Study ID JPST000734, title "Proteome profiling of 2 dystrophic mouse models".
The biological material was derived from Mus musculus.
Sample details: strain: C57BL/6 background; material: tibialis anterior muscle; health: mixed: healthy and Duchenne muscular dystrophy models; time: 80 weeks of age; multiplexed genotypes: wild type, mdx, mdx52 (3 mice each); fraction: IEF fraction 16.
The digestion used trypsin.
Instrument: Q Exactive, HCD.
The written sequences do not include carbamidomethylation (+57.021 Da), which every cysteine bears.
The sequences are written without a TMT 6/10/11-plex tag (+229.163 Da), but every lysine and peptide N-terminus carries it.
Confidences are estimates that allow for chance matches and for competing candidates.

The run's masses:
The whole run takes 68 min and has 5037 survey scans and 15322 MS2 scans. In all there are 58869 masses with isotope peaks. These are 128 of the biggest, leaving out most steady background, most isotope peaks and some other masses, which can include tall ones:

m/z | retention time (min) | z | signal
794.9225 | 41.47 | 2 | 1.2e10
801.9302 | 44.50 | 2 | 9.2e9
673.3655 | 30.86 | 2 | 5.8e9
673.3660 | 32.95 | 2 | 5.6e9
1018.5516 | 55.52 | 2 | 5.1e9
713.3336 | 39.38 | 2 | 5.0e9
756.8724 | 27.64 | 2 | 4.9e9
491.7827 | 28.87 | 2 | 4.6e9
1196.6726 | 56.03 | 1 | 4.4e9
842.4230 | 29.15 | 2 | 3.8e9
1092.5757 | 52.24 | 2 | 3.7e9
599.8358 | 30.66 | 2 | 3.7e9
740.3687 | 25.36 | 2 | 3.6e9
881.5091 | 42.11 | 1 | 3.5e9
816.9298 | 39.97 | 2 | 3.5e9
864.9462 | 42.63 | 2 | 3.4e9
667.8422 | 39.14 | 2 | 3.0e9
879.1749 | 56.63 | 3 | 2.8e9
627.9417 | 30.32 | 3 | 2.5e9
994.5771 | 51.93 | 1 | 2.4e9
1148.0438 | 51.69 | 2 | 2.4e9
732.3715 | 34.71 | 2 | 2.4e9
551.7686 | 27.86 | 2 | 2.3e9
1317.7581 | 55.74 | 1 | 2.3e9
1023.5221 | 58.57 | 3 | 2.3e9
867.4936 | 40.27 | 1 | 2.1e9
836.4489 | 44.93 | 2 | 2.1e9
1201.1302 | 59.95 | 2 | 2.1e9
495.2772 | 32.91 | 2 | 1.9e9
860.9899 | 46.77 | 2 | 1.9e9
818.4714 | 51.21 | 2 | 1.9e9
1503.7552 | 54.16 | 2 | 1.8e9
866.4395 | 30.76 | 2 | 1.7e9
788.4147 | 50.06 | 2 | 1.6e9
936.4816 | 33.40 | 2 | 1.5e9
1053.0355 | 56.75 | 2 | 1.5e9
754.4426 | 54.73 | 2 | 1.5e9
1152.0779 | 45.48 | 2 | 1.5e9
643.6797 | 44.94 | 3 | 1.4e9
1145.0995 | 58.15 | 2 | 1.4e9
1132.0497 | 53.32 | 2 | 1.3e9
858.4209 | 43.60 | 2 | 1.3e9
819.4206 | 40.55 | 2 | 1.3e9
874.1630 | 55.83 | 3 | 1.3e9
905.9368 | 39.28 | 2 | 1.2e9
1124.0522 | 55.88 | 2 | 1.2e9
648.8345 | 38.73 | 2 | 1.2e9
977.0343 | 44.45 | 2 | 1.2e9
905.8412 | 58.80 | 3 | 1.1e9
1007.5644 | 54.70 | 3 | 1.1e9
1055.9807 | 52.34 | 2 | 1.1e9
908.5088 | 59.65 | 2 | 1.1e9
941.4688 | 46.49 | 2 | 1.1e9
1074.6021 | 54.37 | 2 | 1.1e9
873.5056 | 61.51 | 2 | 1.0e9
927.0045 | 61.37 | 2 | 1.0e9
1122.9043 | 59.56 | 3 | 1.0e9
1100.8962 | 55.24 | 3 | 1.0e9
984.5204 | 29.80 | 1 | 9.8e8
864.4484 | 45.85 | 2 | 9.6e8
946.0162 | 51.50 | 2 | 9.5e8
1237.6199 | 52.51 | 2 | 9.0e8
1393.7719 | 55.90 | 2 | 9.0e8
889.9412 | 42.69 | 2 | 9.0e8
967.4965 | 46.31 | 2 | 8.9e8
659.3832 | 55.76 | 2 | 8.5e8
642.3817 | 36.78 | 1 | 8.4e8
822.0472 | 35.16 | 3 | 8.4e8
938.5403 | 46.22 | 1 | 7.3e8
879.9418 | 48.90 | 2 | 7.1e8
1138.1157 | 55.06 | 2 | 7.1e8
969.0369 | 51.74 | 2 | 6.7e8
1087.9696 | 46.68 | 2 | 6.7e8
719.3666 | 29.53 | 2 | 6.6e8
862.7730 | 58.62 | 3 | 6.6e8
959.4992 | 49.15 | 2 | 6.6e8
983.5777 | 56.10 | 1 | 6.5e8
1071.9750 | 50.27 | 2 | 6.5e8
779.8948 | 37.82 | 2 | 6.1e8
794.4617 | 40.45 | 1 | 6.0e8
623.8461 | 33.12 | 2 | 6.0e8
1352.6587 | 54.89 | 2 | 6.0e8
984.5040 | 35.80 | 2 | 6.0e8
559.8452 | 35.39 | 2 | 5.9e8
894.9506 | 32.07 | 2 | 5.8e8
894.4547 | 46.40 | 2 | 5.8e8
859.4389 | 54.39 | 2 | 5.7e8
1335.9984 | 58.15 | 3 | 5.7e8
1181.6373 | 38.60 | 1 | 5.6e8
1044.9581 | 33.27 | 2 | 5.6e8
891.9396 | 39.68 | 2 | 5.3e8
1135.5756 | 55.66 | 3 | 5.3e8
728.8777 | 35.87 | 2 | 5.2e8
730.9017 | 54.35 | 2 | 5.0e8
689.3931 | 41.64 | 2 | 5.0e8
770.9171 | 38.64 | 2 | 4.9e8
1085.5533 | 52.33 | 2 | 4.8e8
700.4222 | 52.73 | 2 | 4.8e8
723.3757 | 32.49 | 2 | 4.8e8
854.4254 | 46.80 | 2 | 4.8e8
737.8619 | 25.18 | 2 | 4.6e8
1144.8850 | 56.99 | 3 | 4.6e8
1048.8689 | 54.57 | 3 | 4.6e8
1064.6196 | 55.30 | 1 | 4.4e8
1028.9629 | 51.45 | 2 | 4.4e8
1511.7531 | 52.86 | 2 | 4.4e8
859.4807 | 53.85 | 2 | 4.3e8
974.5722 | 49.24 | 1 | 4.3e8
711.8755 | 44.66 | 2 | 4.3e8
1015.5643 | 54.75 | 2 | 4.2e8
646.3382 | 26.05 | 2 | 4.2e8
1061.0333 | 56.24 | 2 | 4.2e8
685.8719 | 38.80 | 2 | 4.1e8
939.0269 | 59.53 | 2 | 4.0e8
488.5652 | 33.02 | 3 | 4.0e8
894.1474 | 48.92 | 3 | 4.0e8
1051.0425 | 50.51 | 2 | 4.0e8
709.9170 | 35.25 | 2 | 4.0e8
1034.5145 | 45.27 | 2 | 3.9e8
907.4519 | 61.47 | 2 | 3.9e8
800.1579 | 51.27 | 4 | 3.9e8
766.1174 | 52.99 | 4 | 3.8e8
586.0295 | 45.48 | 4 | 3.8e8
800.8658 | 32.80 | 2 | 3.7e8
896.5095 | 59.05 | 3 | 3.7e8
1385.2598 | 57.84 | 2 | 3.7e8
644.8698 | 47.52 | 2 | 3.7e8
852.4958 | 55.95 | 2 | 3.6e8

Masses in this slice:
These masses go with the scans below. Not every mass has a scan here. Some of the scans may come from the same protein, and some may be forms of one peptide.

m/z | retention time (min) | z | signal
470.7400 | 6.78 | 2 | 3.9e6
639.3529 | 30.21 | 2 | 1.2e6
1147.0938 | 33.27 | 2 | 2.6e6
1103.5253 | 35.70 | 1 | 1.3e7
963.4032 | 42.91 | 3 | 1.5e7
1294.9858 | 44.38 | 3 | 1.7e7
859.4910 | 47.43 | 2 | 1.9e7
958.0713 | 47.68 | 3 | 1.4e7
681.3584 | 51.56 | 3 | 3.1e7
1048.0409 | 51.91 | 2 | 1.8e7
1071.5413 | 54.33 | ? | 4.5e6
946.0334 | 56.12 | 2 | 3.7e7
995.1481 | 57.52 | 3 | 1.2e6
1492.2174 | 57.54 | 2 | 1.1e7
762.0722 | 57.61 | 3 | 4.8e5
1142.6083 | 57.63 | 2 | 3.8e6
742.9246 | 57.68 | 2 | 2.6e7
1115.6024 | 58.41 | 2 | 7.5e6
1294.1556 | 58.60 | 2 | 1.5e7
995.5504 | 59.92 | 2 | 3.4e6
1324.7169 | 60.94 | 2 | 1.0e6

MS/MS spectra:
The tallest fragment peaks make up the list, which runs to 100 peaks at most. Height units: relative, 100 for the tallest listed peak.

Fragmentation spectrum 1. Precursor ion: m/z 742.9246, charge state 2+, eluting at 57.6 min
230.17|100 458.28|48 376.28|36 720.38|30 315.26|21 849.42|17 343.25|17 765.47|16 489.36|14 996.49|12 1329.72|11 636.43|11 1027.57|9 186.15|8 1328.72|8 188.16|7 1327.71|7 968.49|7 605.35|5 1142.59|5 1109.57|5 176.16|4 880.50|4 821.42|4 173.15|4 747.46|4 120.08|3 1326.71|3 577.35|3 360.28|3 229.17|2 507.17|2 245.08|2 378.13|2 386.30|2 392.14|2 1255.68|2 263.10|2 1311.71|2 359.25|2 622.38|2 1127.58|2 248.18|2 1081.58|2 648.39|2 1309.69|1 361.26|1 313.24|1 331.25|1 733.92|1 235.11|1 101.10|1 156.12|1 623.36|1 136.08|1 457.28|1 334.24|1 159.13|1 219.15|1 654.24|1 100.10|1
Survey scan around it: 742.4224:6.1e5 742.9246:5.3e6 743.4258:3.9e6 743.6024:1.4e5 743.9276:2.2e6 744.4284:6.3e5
Labelled peaks: imm. F 120.08, cleaved tag 230.17, int(DF-CO) 235.11, int(DE) 245.08, int(DF) 263.10, a1 315.26, b1 343.25, y1-NH3 359.25, y1 376.28, int(DFD) 378.13, int(FDE) 392.14, b2 458.28, y2 489.36, int(DFDE) 507.17, a3 577.35, b3 605.35, y3 636.43, b4 720.38, precursor-H2O++ 733.92, y4-H2O 747.46, y4 765.47, a5 821.42, b5 849.42, y5 880.50, a6 968.49, b6 996.49, y6 1027.57, a7 1081.58, b7 1109.57, y7 1142.59
Putative peptide: IDFDEFLK
Match confidence: very high, 99%
Source protein: Troponin C, skeletal muscle (Tnnc2, P20801)

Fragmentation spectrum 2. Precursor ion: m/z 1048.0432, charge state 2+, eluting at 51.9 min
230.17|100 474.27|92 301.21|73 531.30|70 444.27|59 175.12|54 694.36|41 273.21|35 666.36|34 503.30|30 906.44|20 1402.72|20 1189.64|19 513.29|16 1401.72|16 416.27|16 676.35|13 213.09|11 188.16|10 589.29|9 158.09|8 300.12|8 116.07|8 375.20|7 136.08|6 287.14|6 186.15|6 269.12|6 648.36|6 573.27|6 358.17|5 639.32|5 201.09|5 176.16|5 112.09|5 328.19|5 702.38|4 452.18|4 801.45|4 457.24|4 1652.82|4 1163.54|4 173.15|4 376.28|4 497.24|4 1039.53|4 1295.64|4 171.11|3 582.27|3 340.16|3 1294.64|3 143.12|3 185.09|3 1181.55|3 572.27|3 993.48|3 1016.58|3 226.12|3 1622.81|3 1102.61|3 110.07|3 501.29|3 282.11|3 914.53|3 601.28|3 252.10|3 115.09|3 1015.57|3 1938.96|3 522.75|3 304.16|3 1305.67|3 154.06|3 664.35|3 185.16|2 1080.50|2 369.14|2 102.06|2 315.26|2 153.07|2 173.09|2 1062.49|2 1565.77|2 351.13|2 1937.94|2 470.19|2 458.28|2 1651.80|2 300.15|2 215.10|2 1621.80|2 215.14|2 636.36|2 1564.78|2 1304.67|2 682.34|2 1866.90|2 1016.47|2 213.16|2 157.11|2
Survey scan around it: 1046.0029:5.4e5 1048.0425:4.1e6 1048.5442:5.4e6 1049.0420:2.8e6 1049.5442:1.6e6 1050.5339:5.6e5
Labelled peaks: imm. E 102.06, imm. R-NH3 112.09, imm. Y 136.08, int(VA-CO) 143.12, y1-H2O 157.11, y1-NH3 158.09, int(VA) 171.11, int(AE-CO) 173.09, y1 175.12, int(PD-CO) 185.09, int(LV-CO) 185.16, int(AE) 201.09, int(PD) 213.09, int(LV) 213.16, int(DV) 215.10, int(TL) 215.14, cleaved tag 230.17, a1 273.21, int(PDS-H2O) 282.11, y2-NH3 287.14, int(PDS) 300.12, int(VAE) 300.15, b1 301.21, y2 304.16, int(VID) 328.19, y3-NH3 358.17, y3 375.20, a2 416.27, b2 444.27, y4-NH3 457.24, y4 474.27, a3 503.30, b3-H2O 513.29, b3 531.30, y5-NH3 572.27, y5 589.29, int(PDSSTL) 601.28, a4 666.36, b4-H2O 676.35, b4 694.36, y6 702.38, y7 801.45, b6 906.44, y8 914.53, b7 993.48, y9 1015.57, y9 iso1 1016.58, precursor-NH3++ 1039.53, b8-H2O 1062.49, b8 1080.50, y10 1102.61, b9-H2O 1163.54, b9 1181.55, y11 1189.64, b10 1294.64, b10 iso1 1295.64, y12 1304.67, y12 iso1 1305.67, y13 1401.72, y13 iso1 1402.72, y14 1564.78, y14 iso1 1565.77, b13 1621.80, b13 iso1 1622.81, y15 1651.80
Putative peptide: AE(+14.02)SYPDSSTLVIDVAER
Match confidence: high, 90%
Source protein: Myosin-binding protein C, slow-type (Mybpc1, Q6P6L5)

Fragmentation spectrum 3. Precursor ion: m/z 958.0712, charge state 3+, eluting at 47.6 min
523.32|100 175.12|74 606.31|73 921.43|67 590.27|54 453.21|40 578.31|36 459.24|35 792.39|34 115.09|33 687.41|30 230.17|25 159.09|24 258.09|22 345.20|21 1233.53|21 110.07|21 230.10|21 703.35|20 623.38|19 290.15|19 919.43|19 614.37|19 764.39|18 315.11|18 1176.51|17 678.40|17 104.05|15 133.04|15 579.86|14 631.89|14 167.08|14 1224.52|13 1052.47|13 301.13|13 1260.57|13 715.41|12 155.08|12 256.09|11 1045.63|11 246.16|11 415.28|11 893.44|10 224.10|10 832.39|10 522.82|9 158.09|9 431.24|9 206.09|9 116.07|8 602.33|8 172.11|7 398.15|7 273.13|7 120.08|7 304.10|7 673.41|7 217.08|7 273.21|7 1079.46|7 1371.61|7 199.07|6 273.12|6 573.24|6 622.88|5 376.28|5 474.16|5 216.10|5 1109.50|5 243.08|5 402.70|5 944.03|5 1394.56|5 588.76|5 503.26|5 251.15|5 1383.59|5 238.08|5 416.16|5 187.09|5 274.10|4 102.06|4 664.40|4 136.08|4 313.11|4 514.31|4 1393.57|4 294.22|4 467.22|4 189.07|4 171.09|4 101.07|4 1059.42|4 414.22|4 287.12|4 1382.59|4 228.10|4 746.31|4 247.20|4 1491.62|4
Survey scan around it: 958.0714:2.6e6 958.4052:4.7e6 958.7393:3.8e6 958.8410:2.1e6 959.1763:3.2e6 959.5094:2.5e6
Labelled peaks: imm. E 102.06, imm. M 104.05, imm. H 110.07, imm. F 120.08, imm. C(cam) 133.04, imm. Y 136.08, int(GP) 155.08, y1-NH3 158.09, imm. W 159.09, y1 175.12, int(MG) 189.07, int(DT-H2O) 199.07, int(DT) 217.08, int(PC-CO) 230.10, cleaved tag 230.17, int(IH) 251.15, int(GDT-H2O) 256.09, int(PC) 258.09, y2-NH3 273.12, int(HY-CO) 273.13, int(GDT) 274.10, y2 290.15, int(HY) 301.13, int(MGD) 304.10, int(GPC) 315.11, b1 345.20, int(IHY) 414.22, int(HYD) 416.16, a2 431.24, y3 453.21, b2 459.24, int(SEIH) 467.22, int(PCSE) 474.16, y4-NH3 573.24, a3 578.31, y9++ 588.76, y4 590.27, b3 606.31, y5 703.35, a4 764.39, b4 792.39, y6 832.39, a5 893.44, y7 919.43, b5 921.43, b6 1052.47, y8 1079.46, b7 1109.50, y9 1176.51, b8 1224.52, y10 1233.53, b10 1382.59, b10 iso1 1383.59, y11 1393.57, y11 iso1 1394.56
Putative peptide: DNFWEMGDTGPCGPCSEIHYDR
Match confidence: very high, 99%
Source protein: Alanine--tRNA ligase, cytoplasmic (Aars1, Q8BGQ7)

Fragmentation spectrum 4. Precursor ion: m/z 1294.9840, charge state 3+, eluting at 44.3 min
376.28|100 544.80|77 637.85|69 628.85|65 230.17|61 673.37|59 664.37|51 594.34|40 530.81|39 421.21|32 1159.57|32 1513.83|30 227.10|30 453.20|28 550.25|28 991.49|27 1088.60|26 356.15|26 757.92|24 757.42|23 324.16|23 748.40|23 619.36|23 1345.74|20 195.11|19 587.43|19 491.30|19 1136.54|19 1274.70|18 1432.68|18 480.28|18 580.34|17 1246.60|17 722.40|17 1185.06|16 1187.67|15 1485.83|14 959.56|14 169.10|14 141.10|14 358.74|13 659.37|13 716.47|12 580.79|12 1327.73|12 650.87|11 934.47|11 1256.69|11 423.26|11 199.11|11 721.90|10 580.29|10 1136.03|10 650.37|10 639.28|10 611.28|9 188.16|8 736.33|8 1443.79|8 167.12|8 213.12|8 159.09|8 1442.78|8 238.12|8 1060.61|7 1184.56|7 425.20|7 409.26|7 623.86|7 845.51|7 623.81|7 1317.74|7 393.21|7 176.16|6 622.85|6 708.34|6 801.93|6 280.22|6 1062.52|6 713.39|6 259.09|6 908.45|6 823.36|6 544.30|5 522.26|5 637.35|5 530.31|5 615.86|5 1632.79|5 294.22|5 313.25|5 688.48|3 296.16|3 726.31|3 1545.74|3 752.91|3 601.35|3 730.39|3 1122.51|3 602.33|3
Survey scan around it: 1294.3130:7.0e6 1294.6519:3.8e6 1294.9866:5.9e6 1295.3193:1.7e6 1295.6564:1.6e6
Labelled peaks: int(AP-CO) 141.10, imm. W 159.09, int(PP-CO) 167.12, int(AP) 169.10, int(PP) 195.11, int(PE-CO) 199.11, int(PE) 227.10, cleaved tag 230.17, int(EE) 259.09, b1++ 294.22, int(PPE) 324.16, int(PEE) 356.15, b2++ 358.74, y1 376.28, int(PPPE) 421.21, b3++ 423.26, int(PPEE) 453.20, b4++ 480.28, y2 491.30, b5++ 544.80, int(PPPEE) 550.25, y9++ 580.29, y9++ iso1 580.79, b1 587.43, b6++ 594.34, y3-H2O 601.35, y3-NH3 602.33, y3 619.36, y10++ 623.81, b7-H2O++ 628.85, b7++ 637.85, int(PPEEW) 639.28, b8-H2O++ 664.37, b8++ 673.37, a2 688.48, y12-NH3++ 708.34, b2 716.47, b9++ 721.90, b9++ iso1 722.40, int(PPEEWS) 726.31, y4-H2O 730.39, int(PPPEEW) 736.33, y4 748.40, b10++ 757.42, b10++ iso1 757.92, b3 845.51, y6 934.47, b4 959.56, y7 991.49, a5 1060.61, y8 1062.52, b5 1088.60, y19++ 1136.03, y19++ iso1 1136.54, y9 1159.57, y20++ 1184.56, y20++ iso1 1185.06, b6 1187.67, y10 1246.60, b7-H2O 1256.69, b7 1274.70, a8 1317.74, b8-H2O 1327.73, b8 1345.74, y12 1432.68, b9 1442.78, b9 iso1 1443.79, a10 1485.83, b10 1513.83, y14 1632.79
Putative peptide: KEENEVSAPAPPPEEWSLGESPAGGEEQDK at M+2
Match confidence: very high, 99%
Source protein: a variant or close relative of Myosin-binding protein C, slow-type (Mybpc1, Q6P6L5)

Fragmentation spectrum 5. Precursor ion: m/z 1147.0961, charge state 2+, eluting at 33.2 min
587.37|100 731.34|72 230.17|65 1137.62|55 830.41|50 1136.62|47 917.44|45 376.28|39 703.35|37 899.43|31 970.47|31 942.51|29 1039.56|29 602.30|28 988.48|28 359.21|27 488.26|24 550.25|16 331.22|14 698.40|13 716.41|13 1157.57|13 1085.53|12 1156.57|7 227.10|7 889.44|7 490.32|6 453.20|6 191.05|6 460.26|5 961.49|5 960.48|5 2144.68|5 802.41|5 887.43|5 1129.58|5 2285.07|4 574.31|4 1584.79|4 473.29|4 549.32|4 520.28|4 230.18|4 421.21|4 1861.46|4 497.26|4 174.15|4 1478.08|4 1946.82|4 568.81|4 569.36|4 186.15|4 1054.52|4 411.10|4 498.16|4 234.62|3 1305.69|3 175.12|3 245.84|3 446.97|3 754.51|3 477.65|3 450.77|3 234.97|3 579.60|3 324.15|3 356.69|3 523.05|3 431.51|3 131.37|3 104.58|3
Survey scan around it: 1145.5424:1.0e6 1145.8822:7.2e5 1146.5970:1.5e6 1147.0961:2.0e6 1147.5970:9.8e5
Labelled peaks: int(PE) 227.10, cleaved tag 230.17, int(PPE) 324.15, a1 331.22, b1 359.21, y1 376.28, int(PPPE) 421.21, int(PPEE) 453.20, a2 460.26, y2-NH3 473.29, b2 488.26, y2 490.32, int(PPPEE) 550.25, y8++ 568.81, y3-H2O 569.36, a3 574.31, y3 587.37, b3 602.30, y4-H2O 698.40, a4 703.35, y4 716.41, b4 731.34, a5 802.41, b5 830.41, a6 889.44, b6-H2O 899.43, b6 917.44, y6 942.51, a7 960.48, a7 iso1 961.49, b7-H2O 970.47, b7 988.48, y7 1039.56, b8 1085.53, y8 1136.62, y8 iso1 1137.62, b9 1156.57, b9 iso1 1157.57
Putative peptide: EENEVSAPAPPPEEPNK at M+1
Match confidence: very high, 99%
Source protein: Myosin-binding protein C, slow-type (Mybpc1, Q6P6L5)

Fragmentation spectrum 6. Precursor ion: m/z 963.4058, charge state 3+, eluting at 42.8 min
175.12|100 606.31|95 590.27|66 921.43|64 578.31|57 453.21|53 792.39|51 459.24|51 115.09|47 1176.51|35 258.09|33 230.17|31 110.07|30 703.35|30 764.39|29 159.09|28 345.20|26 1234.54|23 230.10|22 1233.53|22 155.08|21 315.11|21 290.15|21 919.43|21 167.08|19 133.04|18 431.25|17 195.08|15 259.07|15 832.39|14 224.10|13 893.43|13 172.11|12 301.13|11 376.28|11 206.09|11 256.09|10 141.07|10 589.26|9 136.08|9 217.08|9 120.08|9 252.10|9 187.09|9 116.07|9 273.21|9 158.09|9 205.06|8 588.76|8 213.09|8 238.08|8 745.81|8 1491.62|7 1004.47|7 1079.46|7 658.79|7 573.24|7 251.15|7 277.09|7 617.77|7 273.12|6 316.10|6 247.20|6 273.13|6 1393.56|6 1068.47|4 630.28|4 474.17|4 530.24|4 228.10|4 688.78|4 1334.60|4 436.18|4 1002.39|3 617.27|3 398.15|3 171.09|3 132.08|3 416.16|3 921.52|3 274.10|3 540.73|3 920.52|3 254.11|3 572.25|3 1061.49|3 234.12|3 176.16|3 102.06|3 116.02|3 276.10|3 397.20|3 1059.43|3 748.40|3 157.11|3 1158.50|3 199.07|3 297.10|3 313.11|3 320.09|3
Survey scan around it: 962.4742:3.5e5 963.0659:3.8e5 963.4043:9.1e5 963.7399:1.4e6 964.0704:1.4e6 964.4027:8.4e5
Against scan 3, this peptide measures about 16.00 Da heavier. The peaks in common include that scan's y5, y6, y7, y8, y9, y9++, y10 and y11. Moved by the same mass: that scan's b6 to 1068.47.
Labelled peaks: imm. E 102.06, imm. H 110.07, imm. F 120.08, imm. C(cam) 133.04, imm. Y 136.08, int(GP) 155.08, y1-H2O 157.11, y1-NH3 158.09, imm. W 159.09, y1 175.12, int(DT-H2O) 199.07, int(M(+15.99)G) 205.06, int(DT) 217.08, int(PC-CO) 230.10, cleaved tag 230.17, int(IH) 251.15, int(GDT-H2O) 256.09, int(PC) 258.09, int(EM(+15.99)-H2O) 259.07, y2-NH3 273.12, int(HY-CO) 273.13, int(GDT) 274.10, int(EM(+15.99)) 277.09, y2 290.15, int(HY) 301.13, int(GPC) 315.11, int(M(+15.99)GD) 320.09, b1 345.20, int(HYD) 416.16, a2 431.25, y3-NH3 436.18, y3 453.21, b2 459.24, int(PCSE) 474.17, y4-H2O 572.25, y4-NH3 573.24, a3 578.31, y9++ 588.76, y9++ iso1 589.26, y4 590.27, b3 606.31, y10++ 617.27, y11-NH3++ 688.78, y5 703.35, y12++ 745.81, a4 764.39, b4 792.39, y6 832.39, a5 893.43, y7 919.43, b5 921.43, b6-CH4SO 1004.47, b7-CH4SO 1061.49, b6 1068.47, y8 1079.46, y9-H2O 1158.50, y9 1176.51, y10 1233.53, y10 iso1 1234.54, y11 1393.56
Putative peptide: DNFWEM(+15.99)GDTGPCGPCSEIHYDR
Match confidence: very high, 99%
Source protein: Alanine--tRNA ligase, cytoplasmic (Aars1, Q8BGQ7)

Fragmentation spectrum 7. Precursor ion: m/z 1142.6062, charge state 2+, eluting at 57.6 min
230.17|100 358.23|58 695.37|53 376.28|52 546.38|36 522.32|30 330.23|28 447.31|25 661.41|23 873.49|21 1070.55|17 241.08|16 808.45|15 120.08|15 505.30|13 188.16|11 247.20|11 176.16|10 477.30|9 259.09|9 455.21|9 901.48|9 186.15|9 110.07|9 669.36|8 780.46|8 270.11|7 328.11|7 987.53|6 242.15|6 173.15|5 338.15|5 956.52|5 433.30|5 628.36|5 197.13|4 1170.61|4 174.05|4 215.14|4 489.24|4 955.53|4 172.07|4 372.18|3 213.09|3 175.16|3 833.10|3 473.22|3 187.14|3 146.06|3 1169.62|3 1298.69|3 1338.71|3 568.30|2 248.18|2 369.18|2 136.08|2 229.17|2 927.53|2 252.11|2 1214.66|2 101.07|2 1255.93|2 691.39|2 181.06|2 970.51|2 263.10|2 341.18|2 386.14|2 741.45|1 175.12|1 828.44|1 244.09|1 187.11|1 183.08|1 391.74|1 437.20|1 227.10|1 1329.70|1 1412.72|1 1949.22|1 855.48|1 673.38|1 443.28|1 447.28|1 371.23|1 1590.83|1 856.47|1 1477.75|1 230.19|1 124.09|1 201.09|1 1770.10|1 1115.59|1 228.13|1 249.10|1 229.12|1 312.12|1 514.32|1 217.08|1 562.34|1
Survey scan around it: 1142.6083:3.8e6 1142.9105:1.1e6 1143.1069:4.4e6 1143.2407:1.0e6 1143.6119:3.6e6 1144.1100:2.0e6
Labelled peaks: imm. Q 101.07, imm. F 120.08, int(PD) 213.09, int(VQ) 228.13, cleaved tag 230.17, int(FD) 263.10, int(PDD) 328.11, a1 330.23, int(FW(+3.99)) 338.15, b1 358.23, y1 376.28, y2 447.31, a2 477.30, b2 505.30, y3 546.38, y4 661.41, b3 695.37, a4 780.46, b4 808.45, y6-H2O 855.48, y6-NH3 856.47, y6 873.49, a5 927.53, b5 955.53, y7-NH3 970.51, y7 987.53, b6 1070.55, y8 1115.59, b7 1169.62, y9 1214.66
Putative peptide: QFW(+3.99)IFDVQNPDDVAK
Match confidence: high, 90%
Source protein: Platelet glycoprotein 4 (Cd36, Q08857)

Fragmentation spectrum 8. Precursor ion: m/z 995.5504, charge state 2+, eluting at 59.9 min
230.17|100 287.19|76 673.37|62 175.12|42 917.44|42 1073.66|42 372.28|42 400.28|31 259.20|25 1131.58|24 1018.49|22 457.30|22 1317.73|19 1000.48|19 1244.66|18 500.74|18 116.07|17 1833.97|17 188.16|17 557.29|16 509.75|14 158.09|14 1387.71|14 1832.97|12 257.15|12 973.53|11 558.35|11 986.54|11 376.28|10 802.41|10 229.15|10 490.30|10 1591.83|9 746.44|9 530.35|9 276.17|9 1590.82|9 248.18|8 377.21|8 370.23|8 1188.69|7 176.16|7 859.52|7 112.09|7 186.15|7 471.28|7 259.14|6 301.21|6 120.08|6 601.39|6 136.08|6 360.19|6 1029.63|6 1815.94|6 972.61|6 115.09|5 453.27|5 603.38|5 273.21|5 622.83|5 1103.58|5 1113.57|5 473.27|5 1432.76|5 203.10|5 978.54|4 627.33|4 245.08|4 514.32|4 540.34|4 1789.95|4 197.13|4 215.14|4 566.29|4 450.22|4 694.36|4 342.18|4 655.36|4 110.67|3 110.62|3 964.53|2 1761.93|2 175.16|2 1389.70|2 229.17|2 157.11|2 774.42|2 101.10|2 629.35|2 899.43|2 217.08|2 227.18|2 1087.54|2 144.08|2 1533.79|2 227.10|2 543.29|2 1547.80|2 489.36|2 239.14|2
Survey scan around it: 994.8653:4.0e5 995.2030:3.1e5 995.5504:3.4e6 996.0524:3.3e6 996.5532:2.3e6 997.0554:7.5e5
Labelled peaks: imm. R-NH3 112.09, y1-H2O 157.11, y1-NH3 158.09, y1 175.12, int(TL-H2O) 197.13, int(TT) 203.10, int(TL) 215.14, int(TD) 217.08, int(LI) 227.18, int(IE(+14.02)-CO) 229.15, cleaved tag 230.17, int(IE(+14.02)-H2O) 239.14, int(DE) 245.08, int(IE(+14.02)) 257.15, y2-NH3 259.14, a1 259.20, y2 276.17, b1 287.19, y3-NH3 360.19, int(LIE(+14.02)) 370.23, a2 372.28, y3 377.21, b2 400.28, b3 457.30, int(TLIE(+14.02)) 471.28, y4-NH3 473.27, y4 490.30, a4 530.35, b4-H2O 540.34, b4 558.35, y5 603.38, b5-H2O 655.36, b5 673.37, y6 746.44, a6 774.42, b6 802.41, y7 859.52, b7-H2O 899.43, b7 917.44, y8 972.61, precursor-H2O++ 986.54, b8-H2O 1000.48, b8 1018.49, y9 1073.66, a9 1103.58, b9-H2O 1113.57, b9 1131.58, y10 1188.69, b10 1244.66, y11 1317.73, b11 1387.71, y12 1432.76, y13 1533.79, y14 1590.82, y14 iso1 1591.83
Putative peptide: GLGTDEDTLIE(+14.02)ILTTR
Match confidence: high, 90%
Source protein: Annexin A1 (Anxa1, P10107)

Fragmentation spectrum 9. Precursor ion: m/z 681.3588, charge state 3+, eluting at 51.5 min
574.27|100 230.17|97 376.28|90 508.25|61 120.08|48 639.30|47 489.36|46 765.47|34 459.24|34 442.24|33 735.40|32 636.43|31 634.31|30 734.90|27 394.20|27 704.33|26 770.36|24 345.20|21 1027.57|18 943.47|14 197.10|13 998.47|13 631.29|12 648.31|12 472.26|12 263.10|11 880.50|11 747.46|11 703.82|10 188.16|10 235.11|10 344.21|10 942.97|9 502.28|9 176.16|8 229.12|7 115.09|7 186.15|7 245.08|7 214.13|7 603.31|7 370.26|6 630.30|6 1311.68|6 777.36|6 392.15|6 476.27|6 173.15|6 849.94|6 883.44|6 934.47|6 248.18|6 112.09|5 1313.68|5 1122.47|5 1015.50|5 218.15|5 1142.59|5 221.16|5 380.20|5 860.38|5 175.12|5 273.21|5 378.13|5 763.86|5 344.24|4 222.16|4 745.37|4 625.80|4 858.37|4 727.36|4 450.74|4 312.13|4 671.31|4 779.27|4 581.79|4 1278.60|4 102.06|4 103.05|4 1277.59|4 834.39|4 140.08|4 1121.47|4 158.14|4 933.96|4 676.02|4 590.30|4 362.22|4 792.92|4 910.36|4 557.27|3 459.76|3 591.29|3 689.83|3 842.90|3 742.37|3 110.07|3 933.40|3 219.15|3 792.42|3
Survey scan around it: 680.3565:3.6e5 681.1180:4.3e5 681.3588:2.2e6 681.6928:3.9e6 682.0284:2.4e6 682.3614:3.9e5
Relative to scan 1, this peptide measures about 557.22 Da heavier. Shared peaks include that scan's y1, y2, y3, y4, y5, y6 and y7. Shifted by that mass: scan 1's b2 to 1015.50 (b7 here), b4 to 1277.59 (b9 here).
Labelled peaks: imm. E 102.06, imm. R-NH3 112.09, imm. F 120.08, int(GR) 214.13, int(ID) 229.12, cleaved tag 230.17, int(DF-CO) 235.11, int(DE) 245.08, int(DF) 263.10, b1 344.21, y1 376.28, int(DFD) 378.13, int(FDE) 392.15, b5++ 394.20, int(DGRI) 442.24, b6++ 450.74, b2 459.24, y2 489.36, b7++ 508.25, b3 574.27, b8++ 581.79, b4 631.29, y3 636.43, b9++ 639.30, b10++ 703.82, y10++ 734.90, y10++ iso1 735.40, y4-H2O 747.46, y4 765.47, b5-NH3 770.36, b11++ 777.36, y11++ 792.42, y11++ iso1 792.92, y5 880.50, b6-NH3 883.44, b7-NH3 998.47, b7 1015.50, y6 1027.57, y7 1142.59, b9 1277.59, b9 iso1 1278.60
Putative peptide: NN(+0.98)DGRIDFDEFLK
Match confidence: moderate, 65%
Competing matches: N(+0.98)NDGRIDFDEFLK, very low, 30%
The doubt is over which residue is modified.
Source protein: Troponin C, skeletal muscle (Tnnc2, P20801)

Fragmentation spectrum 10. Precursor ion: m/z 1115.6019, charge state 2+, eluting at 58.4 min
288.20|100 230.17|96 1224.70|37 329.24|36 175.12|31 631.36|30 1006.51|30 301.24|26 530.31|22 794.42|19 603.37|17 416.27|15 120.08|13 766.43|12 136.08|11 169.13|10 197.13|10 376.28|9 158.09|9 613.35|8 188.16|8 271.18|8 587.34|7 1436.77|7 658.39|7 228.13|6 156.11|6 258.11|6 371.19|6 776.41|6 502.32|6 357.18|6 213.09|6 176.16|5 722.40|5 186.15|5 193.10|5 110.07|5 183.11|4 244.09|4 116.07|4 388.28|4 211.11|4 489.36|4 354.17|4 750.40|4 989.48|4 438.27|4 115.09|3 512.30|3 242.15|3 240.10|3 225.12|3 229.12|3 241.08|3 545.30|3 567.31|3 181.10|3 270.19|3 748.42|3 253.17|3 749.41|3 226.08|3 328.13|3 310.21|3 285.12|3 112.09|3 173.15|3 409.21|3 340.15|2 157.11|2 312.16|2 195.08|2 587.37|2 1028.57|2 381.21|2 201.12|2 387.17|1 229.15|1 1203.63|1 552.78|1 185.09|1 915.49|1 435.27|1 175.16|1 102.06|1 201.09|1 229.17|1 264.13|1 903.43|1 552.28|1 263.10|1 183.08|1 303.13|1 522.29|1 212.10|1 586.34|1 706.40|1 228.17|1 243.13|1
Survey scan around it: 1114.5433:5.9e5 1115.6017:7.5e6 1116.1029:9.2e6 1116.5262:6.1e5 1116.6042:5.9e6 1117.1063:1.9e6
Labelled peaks: imm. E 102.06, imm. R-NH3 112.09, imm. Y 136.08, y1-H2O 157.11, y1-NH3 158.09, int(PV-CO) 169.13, y1 175.12, int(PD-CO) 185.09, int(PV) 197.13, int(DL-CO) 201.12, int(PD) 213.09, int(EL-H2O) 225.12, int(DL) 229.12, cleaved tag 230.17, int(QE-H2O) 240.10, int(IQ) 242.15, int(EL) 243.13, int(QE) 258.11, y2-H2O 270.19, y2-NH3 271.18, int(SNT-H2O) 285.12, y2 288.20, a1 301.24, int(SNT) 303.13, int(PVI) 310.21, int(DPV) 312.16, b1 329.24, int(IQE) 371.19, a2 388.28, int(PDPV) 409.21, b2 416.27, int(PVIQ) 438.27, a3 502.32, b3-H2O 512.30, int(PDPVI) 522.29, b3 530.31, y5 545.30, int(PVIQE) 567.31, a4 603.37, b4-H2O 613.35, b4 631.36, y6 658.39, a5 766.43, b5-H2O 776.41, b5 794.42, y8 915.49, b7-NH3 989.48, b7 1006.51, y9 1028.57, y11 1224.70, y13 1436.77
Putative peptide: VSNTYPDPVIQELAADLR
Match confidence: very high, 99%
Source protein: Transport and Golgi organization protein 6 homolog (Tango6, Q8C3S2)

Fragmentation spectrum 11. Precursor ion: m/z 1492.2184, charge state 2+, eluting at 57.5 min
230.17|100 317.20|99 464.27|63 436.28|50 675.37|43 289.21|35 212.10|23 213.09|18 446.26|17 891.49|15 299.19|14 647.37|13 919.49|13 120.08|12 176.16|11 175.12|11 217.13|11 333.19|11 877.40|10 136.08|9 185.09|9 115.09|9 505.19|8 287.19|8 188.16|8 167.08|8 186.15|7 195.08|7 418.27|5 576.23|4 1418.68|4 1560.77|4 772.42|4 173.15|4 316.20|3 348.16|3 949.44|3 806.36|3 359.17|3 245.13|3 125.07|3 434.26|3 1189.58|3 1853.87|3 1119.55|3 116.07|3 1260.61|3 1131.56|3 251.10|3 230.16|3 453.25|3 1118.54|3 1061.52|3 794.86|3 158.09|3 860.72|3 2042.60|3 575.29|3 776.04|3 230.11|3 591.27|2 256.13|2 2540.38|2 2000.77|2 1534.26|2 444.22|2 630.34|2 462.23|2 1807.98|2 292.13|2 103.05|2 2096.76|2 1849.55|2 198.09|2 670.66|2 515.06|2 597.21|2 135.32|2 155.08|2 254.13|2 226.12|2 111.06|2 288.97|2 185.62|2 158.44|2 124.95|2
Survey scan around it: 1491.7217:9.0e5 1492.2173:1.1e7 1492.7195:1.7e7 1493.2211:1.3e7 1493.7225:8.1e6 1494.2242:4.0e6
Labelled peaks: imm. F 120.08, imm. Y 136.08, y1-NH3 158.09, y1 175.12, int(PD-CO) 185.09, int(PN) 212.10, int(PD) 213.09, int(FP-CO) 217.13, int(AAS) 230.11, cleaved tag 230.17, int(FP) 245.13, a1 289.21, b1 317.20, y3 333.19, int(FPN) 359.17, a2 436.28, y4-H2O 444.22, b2-H2O 446.26, y4 462.23, b2 464.27, int(PDYE) 505.19, int(PDYEA) 576.23, y5 591.27, a4 647.37, b4 675.37, b5 772.42, y8 806.36, y9 877.40, a6 891.49, b6 919.49, y11 1061.52, y12 1118.54, y12 iso1 1119.55, b8 1131.56, y13 1189.58, y14 1260.61, y16 1418.68, y18 1560.77
Putative peptide: SFPNPFPDYEAAASAAGLAAGSAEETGR
Match confidence: very high, 99%
Source protein: LanC-like protein 2 (Lancl2, Q9JJK2)

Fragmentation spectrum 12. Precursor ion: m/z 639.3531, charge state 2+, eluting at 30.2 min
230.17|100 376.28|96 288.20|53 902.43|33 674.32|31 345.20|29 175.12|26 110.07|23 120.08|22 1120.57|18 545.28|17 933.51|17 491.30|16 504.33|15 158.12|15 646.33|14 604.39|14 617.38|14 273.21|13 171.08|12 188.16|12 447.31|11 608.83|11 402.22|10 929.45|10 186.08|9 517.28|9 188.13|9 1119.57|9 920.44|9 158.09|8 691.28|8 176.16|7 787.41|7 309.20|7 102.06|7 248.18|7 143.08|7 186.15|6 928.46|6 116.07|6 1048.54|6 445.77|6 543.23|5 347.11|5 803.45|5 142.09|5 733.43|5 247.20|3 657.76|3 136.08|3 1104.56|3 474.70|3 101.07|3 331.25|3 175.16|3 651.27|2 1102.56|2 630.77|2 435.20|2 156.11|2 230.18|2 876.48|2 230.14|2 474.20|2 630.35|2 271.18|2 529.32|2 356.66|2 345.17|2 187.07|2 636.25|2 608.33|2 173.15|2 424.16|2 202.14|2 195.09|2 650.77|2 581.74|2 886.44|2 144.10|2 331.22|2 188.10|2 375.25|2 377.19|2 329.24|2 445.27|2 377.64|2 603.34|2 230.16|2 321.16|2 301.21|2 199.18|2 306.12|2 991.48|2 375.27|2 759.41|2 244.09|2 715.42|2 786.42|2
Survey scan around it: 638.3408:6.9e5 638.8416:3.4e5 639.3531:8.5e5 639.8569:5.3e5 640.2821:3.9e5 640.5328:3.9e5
Labelled peaks: imm. E 102.06, cleaved tag 230.17, b1 345.20, y1 376.28, b2 402.22, y2 491.30, a3 517.28, b3 545.28, y3 604.39, precursor-H2O++ 630.35, a4 646.33, b4 674.32, y4-H2O 715.42, y4 733.43, a5 759.41, b5 787.41, y5 876.48, b6 902.43, y6 933.51
Putative peptide: DGE(+14.02)EIDK
Match confidence: high, 90%
Source protein: Myosin-binding protein C, slow-type (Mybpc1, Q6P6L5)

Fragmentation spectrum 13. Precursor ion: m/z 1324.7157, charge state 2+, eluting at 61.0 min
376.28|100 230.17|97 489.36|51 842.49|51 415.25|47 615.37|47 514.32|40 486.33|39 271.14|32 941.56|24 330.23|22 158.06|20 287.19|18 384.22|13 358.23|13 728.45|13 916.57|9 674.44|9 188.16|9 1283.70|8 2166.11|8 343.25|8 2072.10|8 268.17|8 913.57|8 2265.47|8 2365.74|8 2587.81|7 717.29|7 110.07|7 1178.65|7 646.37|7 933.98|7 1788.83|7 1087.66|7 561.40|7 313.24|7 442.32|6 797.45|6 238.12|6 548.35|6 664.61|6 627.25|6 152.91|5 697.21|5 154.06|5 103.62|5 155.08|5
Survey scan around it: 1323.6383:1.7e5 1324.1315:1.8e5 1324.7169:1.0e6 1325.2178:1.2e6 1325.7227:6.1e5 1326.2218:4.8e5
Labelled peaks: cleaved tag 230.17, b1 287.19, a2 330.23, b2 358.23, y1 376.28, b3 415.25, a4 486.33, y2 489.36, b4 514.32, b5 615.37, y4 674.44, b6 728.45, b7 842.49, a8 913.57, y6 916.57, b8 941.56
Putative peptide: GAGVTLNVLEM(+15.99)TADDLENALK
Match confidence: very high, 99%
Source protein: UDP-glucuronosyltransferase 1A7 (Ugt1a7, Q6ZQM8) (or a close relative)

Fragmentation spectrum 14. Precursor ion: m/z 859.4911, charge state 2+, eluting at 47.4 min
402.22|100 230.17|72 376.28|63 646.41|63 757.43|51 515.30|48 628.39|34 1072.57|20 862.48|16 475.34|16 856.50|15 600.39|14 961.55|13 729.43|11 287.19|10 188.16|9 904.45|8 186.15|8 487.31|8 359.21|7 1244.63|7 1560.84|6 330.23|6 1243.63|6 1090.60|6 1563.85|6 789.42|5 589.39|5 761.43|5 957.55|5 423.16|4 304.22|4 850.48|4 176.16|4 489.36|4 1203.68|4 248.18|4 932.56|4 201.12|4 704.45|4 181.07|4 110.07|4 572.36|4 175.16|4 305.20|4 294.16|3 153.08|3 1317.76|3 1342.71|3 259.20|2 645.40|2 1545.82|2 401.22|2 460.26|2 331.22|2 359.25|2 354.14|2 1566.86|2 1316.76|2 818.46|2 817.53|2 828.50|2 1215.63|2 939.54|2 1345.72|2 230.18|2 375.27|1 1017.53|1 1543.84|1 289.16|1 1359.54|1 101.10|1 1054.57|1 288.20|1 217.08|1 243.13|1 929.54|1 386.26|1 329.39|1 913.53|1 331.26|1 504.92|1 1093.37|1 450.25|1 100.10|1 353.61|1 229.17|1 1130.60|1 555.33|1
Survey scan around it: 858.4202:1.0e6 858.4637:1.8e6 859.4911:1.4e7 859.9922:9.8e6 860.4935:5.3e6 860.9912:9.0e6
Labelled peaks: int(VT) 201.12, int(TD) 217.08, cleaved tag 230.17, int(LE) 243.13, a1 259.20, b1 287.19, y1-NH3 359.25, y1 376.28, b2 402.22, y2 475.34, a3 487.31, b3 515.30, y3-NH3 572.36, y3 589.39, a4 600.39, b4 628.39, y4 646.41, a5 729.43, b5 757.43, y5 761.43, a6 828.50, precursor-H2O++ 850.48, b6 856.50, y6 862.48, b7-H2O 939.54, b7 957.55, y7 961.55, b8-H2O 1054.57, b8 1072.57, y8 1090.60, y9 1203.68, a10 1215.63, b10 1243.63, b10 iso1 1244.63, y10 1316.76, b11 1342.71
Putative peptide: GDLLEVTDGNVK
Match confidence: very high, 99%
Source protein: N-alpha-acetyltransferase 25, NatB auxiliary subunit (Naa25, Q8BWZ3)

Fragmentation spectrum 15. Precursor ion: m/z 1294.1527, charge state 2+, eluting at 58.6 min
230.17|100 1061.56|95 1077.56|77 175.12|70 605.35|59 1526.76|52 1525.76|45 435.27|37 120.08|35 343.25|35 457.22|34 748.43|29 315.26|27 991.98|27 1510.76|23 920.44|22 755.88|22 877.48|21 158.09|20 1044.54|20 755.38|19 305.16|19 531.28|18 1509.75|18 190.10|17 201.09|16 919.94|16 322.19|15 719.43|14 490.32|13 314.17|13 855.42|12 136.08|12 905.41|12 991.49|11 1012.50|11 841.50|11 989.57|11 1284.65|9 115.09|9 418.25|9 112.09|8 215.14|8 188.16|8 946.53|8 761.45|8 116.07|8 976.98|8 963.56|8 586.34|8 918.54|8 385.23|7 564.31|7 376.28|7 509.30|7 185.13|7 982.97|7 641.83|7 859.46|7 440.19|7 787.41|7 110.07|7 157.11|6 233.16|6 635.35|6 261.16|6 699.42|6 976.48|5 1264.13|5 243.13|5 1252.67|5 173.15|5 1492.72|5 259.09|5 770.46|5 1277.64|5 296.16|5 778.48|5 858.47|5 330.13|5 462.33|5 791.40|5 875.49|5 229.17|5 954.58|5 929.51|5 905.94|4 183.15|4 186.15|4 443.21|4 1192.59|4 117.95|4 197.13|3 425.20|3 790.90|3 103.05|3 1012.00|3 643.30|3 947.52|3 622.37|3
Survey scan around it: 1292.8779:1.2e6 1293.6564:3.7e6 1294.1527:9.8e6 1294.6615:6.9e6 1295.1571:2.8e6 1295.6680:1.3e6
Labelled peaks: imm. R-NH3 112.09, imm. F 120.08, imm. Y 136.08, y1-H2O 157.11, y1-NH3 158.09, y1 175.12, int(LA) 185.13, int(AE) 201.09, int(EL-CO) 215.14, cleaved tag 230.17, int(IF-CO) 233.16, int(EL) 243.13, int(EE) 259.09, int(IF) 261.16, int(ELA-H2O) 296.16, y2-NH3 305.16, int(ELA) 314.17, a1 315.26, y2 322.19, int(AEE) 330.13, b1 343.25, y3-NH3 418.25, y3 435.27, int(AEEL) 443.21, int(DRNA) 457.22, a2 462.33, b2 490.32, y4 564.31, b3 605.35, y5 635.35, y6 748.43, b11++ 755.38, b11++ iso1 755.88, b4 761.45, b12++ 790.90, b12++ iso1 791.40, b13++ 855.42, b5-NH3 858.47, y7-H2O 859.46, b5 875.49, y7 877.48, a6 918.54, b14++ 919.94, b14++ iso1 920.44, b6-NH3 929.51, b6 946.53, b15++ 976.48, b15++ iso1 976.98, y17-NH3++ 982.97, y17++ 991.49, y17++ iso1 991.98, b16++ 1012.00, b16++ iso1 1012.50, b7-NH3 1044.54, b7 1061.56, y9 1077.56, y10 1192.59, precursor-H2O++ 1284.65, b11-NH3 1492.72, b11 1509.75, b11 iso1 1510.76, y13 1525.76, y13 iso1 1526.76
Putative peptide: IFDRNADGYIDAEELAEIFR at M+1
Match confidence: high, 90%
Source protein: Troponin C, skeletal muscle (Tnnc2, P20801)

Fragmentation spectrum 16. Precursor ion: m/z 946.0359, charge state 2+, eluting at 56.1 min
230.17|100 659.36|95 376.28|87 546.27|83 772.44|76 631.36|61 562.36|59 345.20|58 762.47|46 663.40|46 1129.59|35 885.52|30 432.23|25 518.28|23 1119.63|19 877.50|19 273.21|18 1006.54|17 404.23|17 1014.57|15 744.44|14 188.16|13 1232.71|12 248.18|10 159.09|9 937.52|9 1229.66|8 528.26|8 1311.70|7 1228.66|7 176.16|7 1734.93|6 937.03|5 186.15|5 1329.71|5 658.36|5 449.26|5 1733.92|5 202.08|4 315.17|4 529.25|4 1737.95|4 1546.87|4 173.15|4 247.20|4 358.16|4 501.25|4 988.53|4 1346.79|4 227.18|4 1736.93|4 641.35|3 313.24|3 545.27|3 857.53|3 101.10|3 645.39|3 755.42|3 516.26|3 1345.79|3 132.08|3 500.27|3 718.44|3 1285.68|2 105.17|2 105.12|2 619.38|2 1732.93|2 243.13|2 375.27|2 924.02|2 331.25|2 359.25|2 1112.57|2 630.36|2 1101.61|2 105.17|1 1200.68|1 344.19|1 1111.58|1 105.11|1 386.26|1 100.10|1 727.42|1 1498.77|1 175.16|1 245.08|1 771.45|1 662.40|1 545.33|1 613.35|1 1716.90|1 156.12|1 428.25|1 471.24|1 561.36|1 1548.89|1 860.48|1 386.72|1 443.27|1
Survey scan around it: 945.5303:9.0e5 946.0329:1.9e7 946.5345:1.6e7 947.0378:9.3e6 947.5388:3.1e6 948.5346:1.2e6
Labelled peaks: imm. W 159.09, int(SN) 202.08, int(LL) 227.18, cleaved tag 230.17, int(LE) 243.13, int(ED) 245.08, int(SNL) 315.17, b1 345.20, int(LED) 358.16, y1-NH3 359.25, y1 376.28, a2 404.23, int(SNLL) 428.25, b2 432.23, int(LLED) 471.24, a3 518.28, b3-H2O 528.26, b3-NH3 529.25, y2-NH3 545.33, b3 546.27, y2 562.36, a4 631.36, b4-H2O 641.35, y3-H2O 645.39, b4 659.36, y3 663.40, a5 744.44, b5-NH3 755.42, y4 762.47, b5 772.44, a6 857.53, y5-NH3 860.48, y5 877.50, b6 885.52, precursor-H2O++ 937.03, precursor-NH3++ 937.52, y6-H2O 988.53, y6 1006.54, b7 1014.57, y7-H2O 1101.61, b8-H2O 1111.58, b8-NH3 1112.57, y7 1119.63, b8 1129.59, b9 1228.66, b9 iso1 1229.66, y8 1232.71, b10-H2O 1311.70, b10 1329.71, y9 1345.79, y9 iso1 1346.79, b11-NH3 1498.77, y11 1546.87
Putative peptide: DSNLLLEDVTWK
Match confidence: very high, 99%
Source protein: Pyruvate dehydrogenase phosphatase regulatory subunit, mitochondrial (Pdpr, Q7TSQ8)

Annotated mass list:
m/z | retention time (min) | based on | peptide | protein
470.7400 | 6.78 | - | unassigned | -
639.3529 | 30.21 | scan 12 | DGE(+14.02)EIDK | Mybpc1
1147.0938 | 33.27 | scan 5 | EENEVSAPAPPPEEPNK at M+1 | Mybpc1
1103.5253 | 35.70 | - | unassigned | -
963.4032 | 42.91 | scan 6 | DNFWEM(+15.99)GDTGPCGPCSEIHYDR | Aars1
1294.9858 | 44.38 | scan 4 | KEENEVSAPAPPPEEWSLGESPAGGEEQDK at M+2 | a variant or close relative of Mybpc1
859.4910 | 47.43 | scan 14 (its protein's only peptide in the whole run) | GDLLEVTDGNVK | Naa25 (rests on one peptide)
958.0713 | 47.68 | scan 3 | DNFWEMGDTGPCGPCSEIHYDR | Aars1
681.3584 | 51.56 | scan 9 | NN(+0.98)DGRIDFDEFLK (site uncertain) | Tnnc2
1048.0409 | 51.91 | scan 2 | AE(+14.02)SYPDSSTLVIDVAER | Mybpc1
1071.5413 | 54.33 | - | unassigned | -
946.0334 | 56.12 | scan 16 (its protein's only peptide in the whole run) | DSNLLLEDVTWK | Pdpr (rests on one peptide)
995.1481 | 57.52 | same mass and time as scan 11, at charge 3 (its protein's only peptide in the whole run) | SFPNPFPDYEAAASAAGLAAGSAEETGR | Lancl2 (rests on one peptide)
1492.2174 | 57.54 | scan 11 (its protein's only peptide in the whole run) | SFPNPFPDYEAAASAAGLAAGSAEETGR | Lancl2 (rests on one peptide)
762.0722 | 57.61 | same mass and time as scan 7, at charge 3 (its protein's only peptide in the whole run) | QFW(+3.99)IFDVQNPDDVAK | Cd36 (rests on one peptide)
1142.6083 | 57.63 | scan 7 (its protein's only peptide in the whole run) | QFW(+3.99)IFDVQNPDDVAK | Cd36 (rests on one peptide)
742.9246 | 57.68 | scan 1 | IDFDEFLK | Tnnc2
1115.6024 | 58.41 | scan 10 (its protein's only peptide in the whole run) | VSNTYPDPVIQELAADLR | Tango6 (rests on one peptide)
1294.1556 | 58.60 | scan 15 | IFDRNADGYIDAEELAEIFR at M+1 | Tnnc2
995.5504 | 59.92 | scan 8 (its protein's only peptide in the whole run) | GLGTDEDTLIE(+14.02)ILTTR | Anxa1 (rests on one peptide)
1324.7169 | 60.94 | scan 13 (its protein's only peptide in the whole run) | GAGVTLNVLEM(+15.99)TADDLENALK | Ugt1a7 (or a close relative) (rests on one peptide)

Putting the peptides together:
- Scans 1, 9 and 15: 3 peptides of Troponin C, skeletal muscle (Tnnc2, P20801). These scans cover residues 102-121 and 142-154 of its 160 residues.
- Scans 2, 4, 5 and 12: 4 peptides of Myosin-binding protein C, slow-type (Mybpc1, Q6P6L5) or of its close relatives.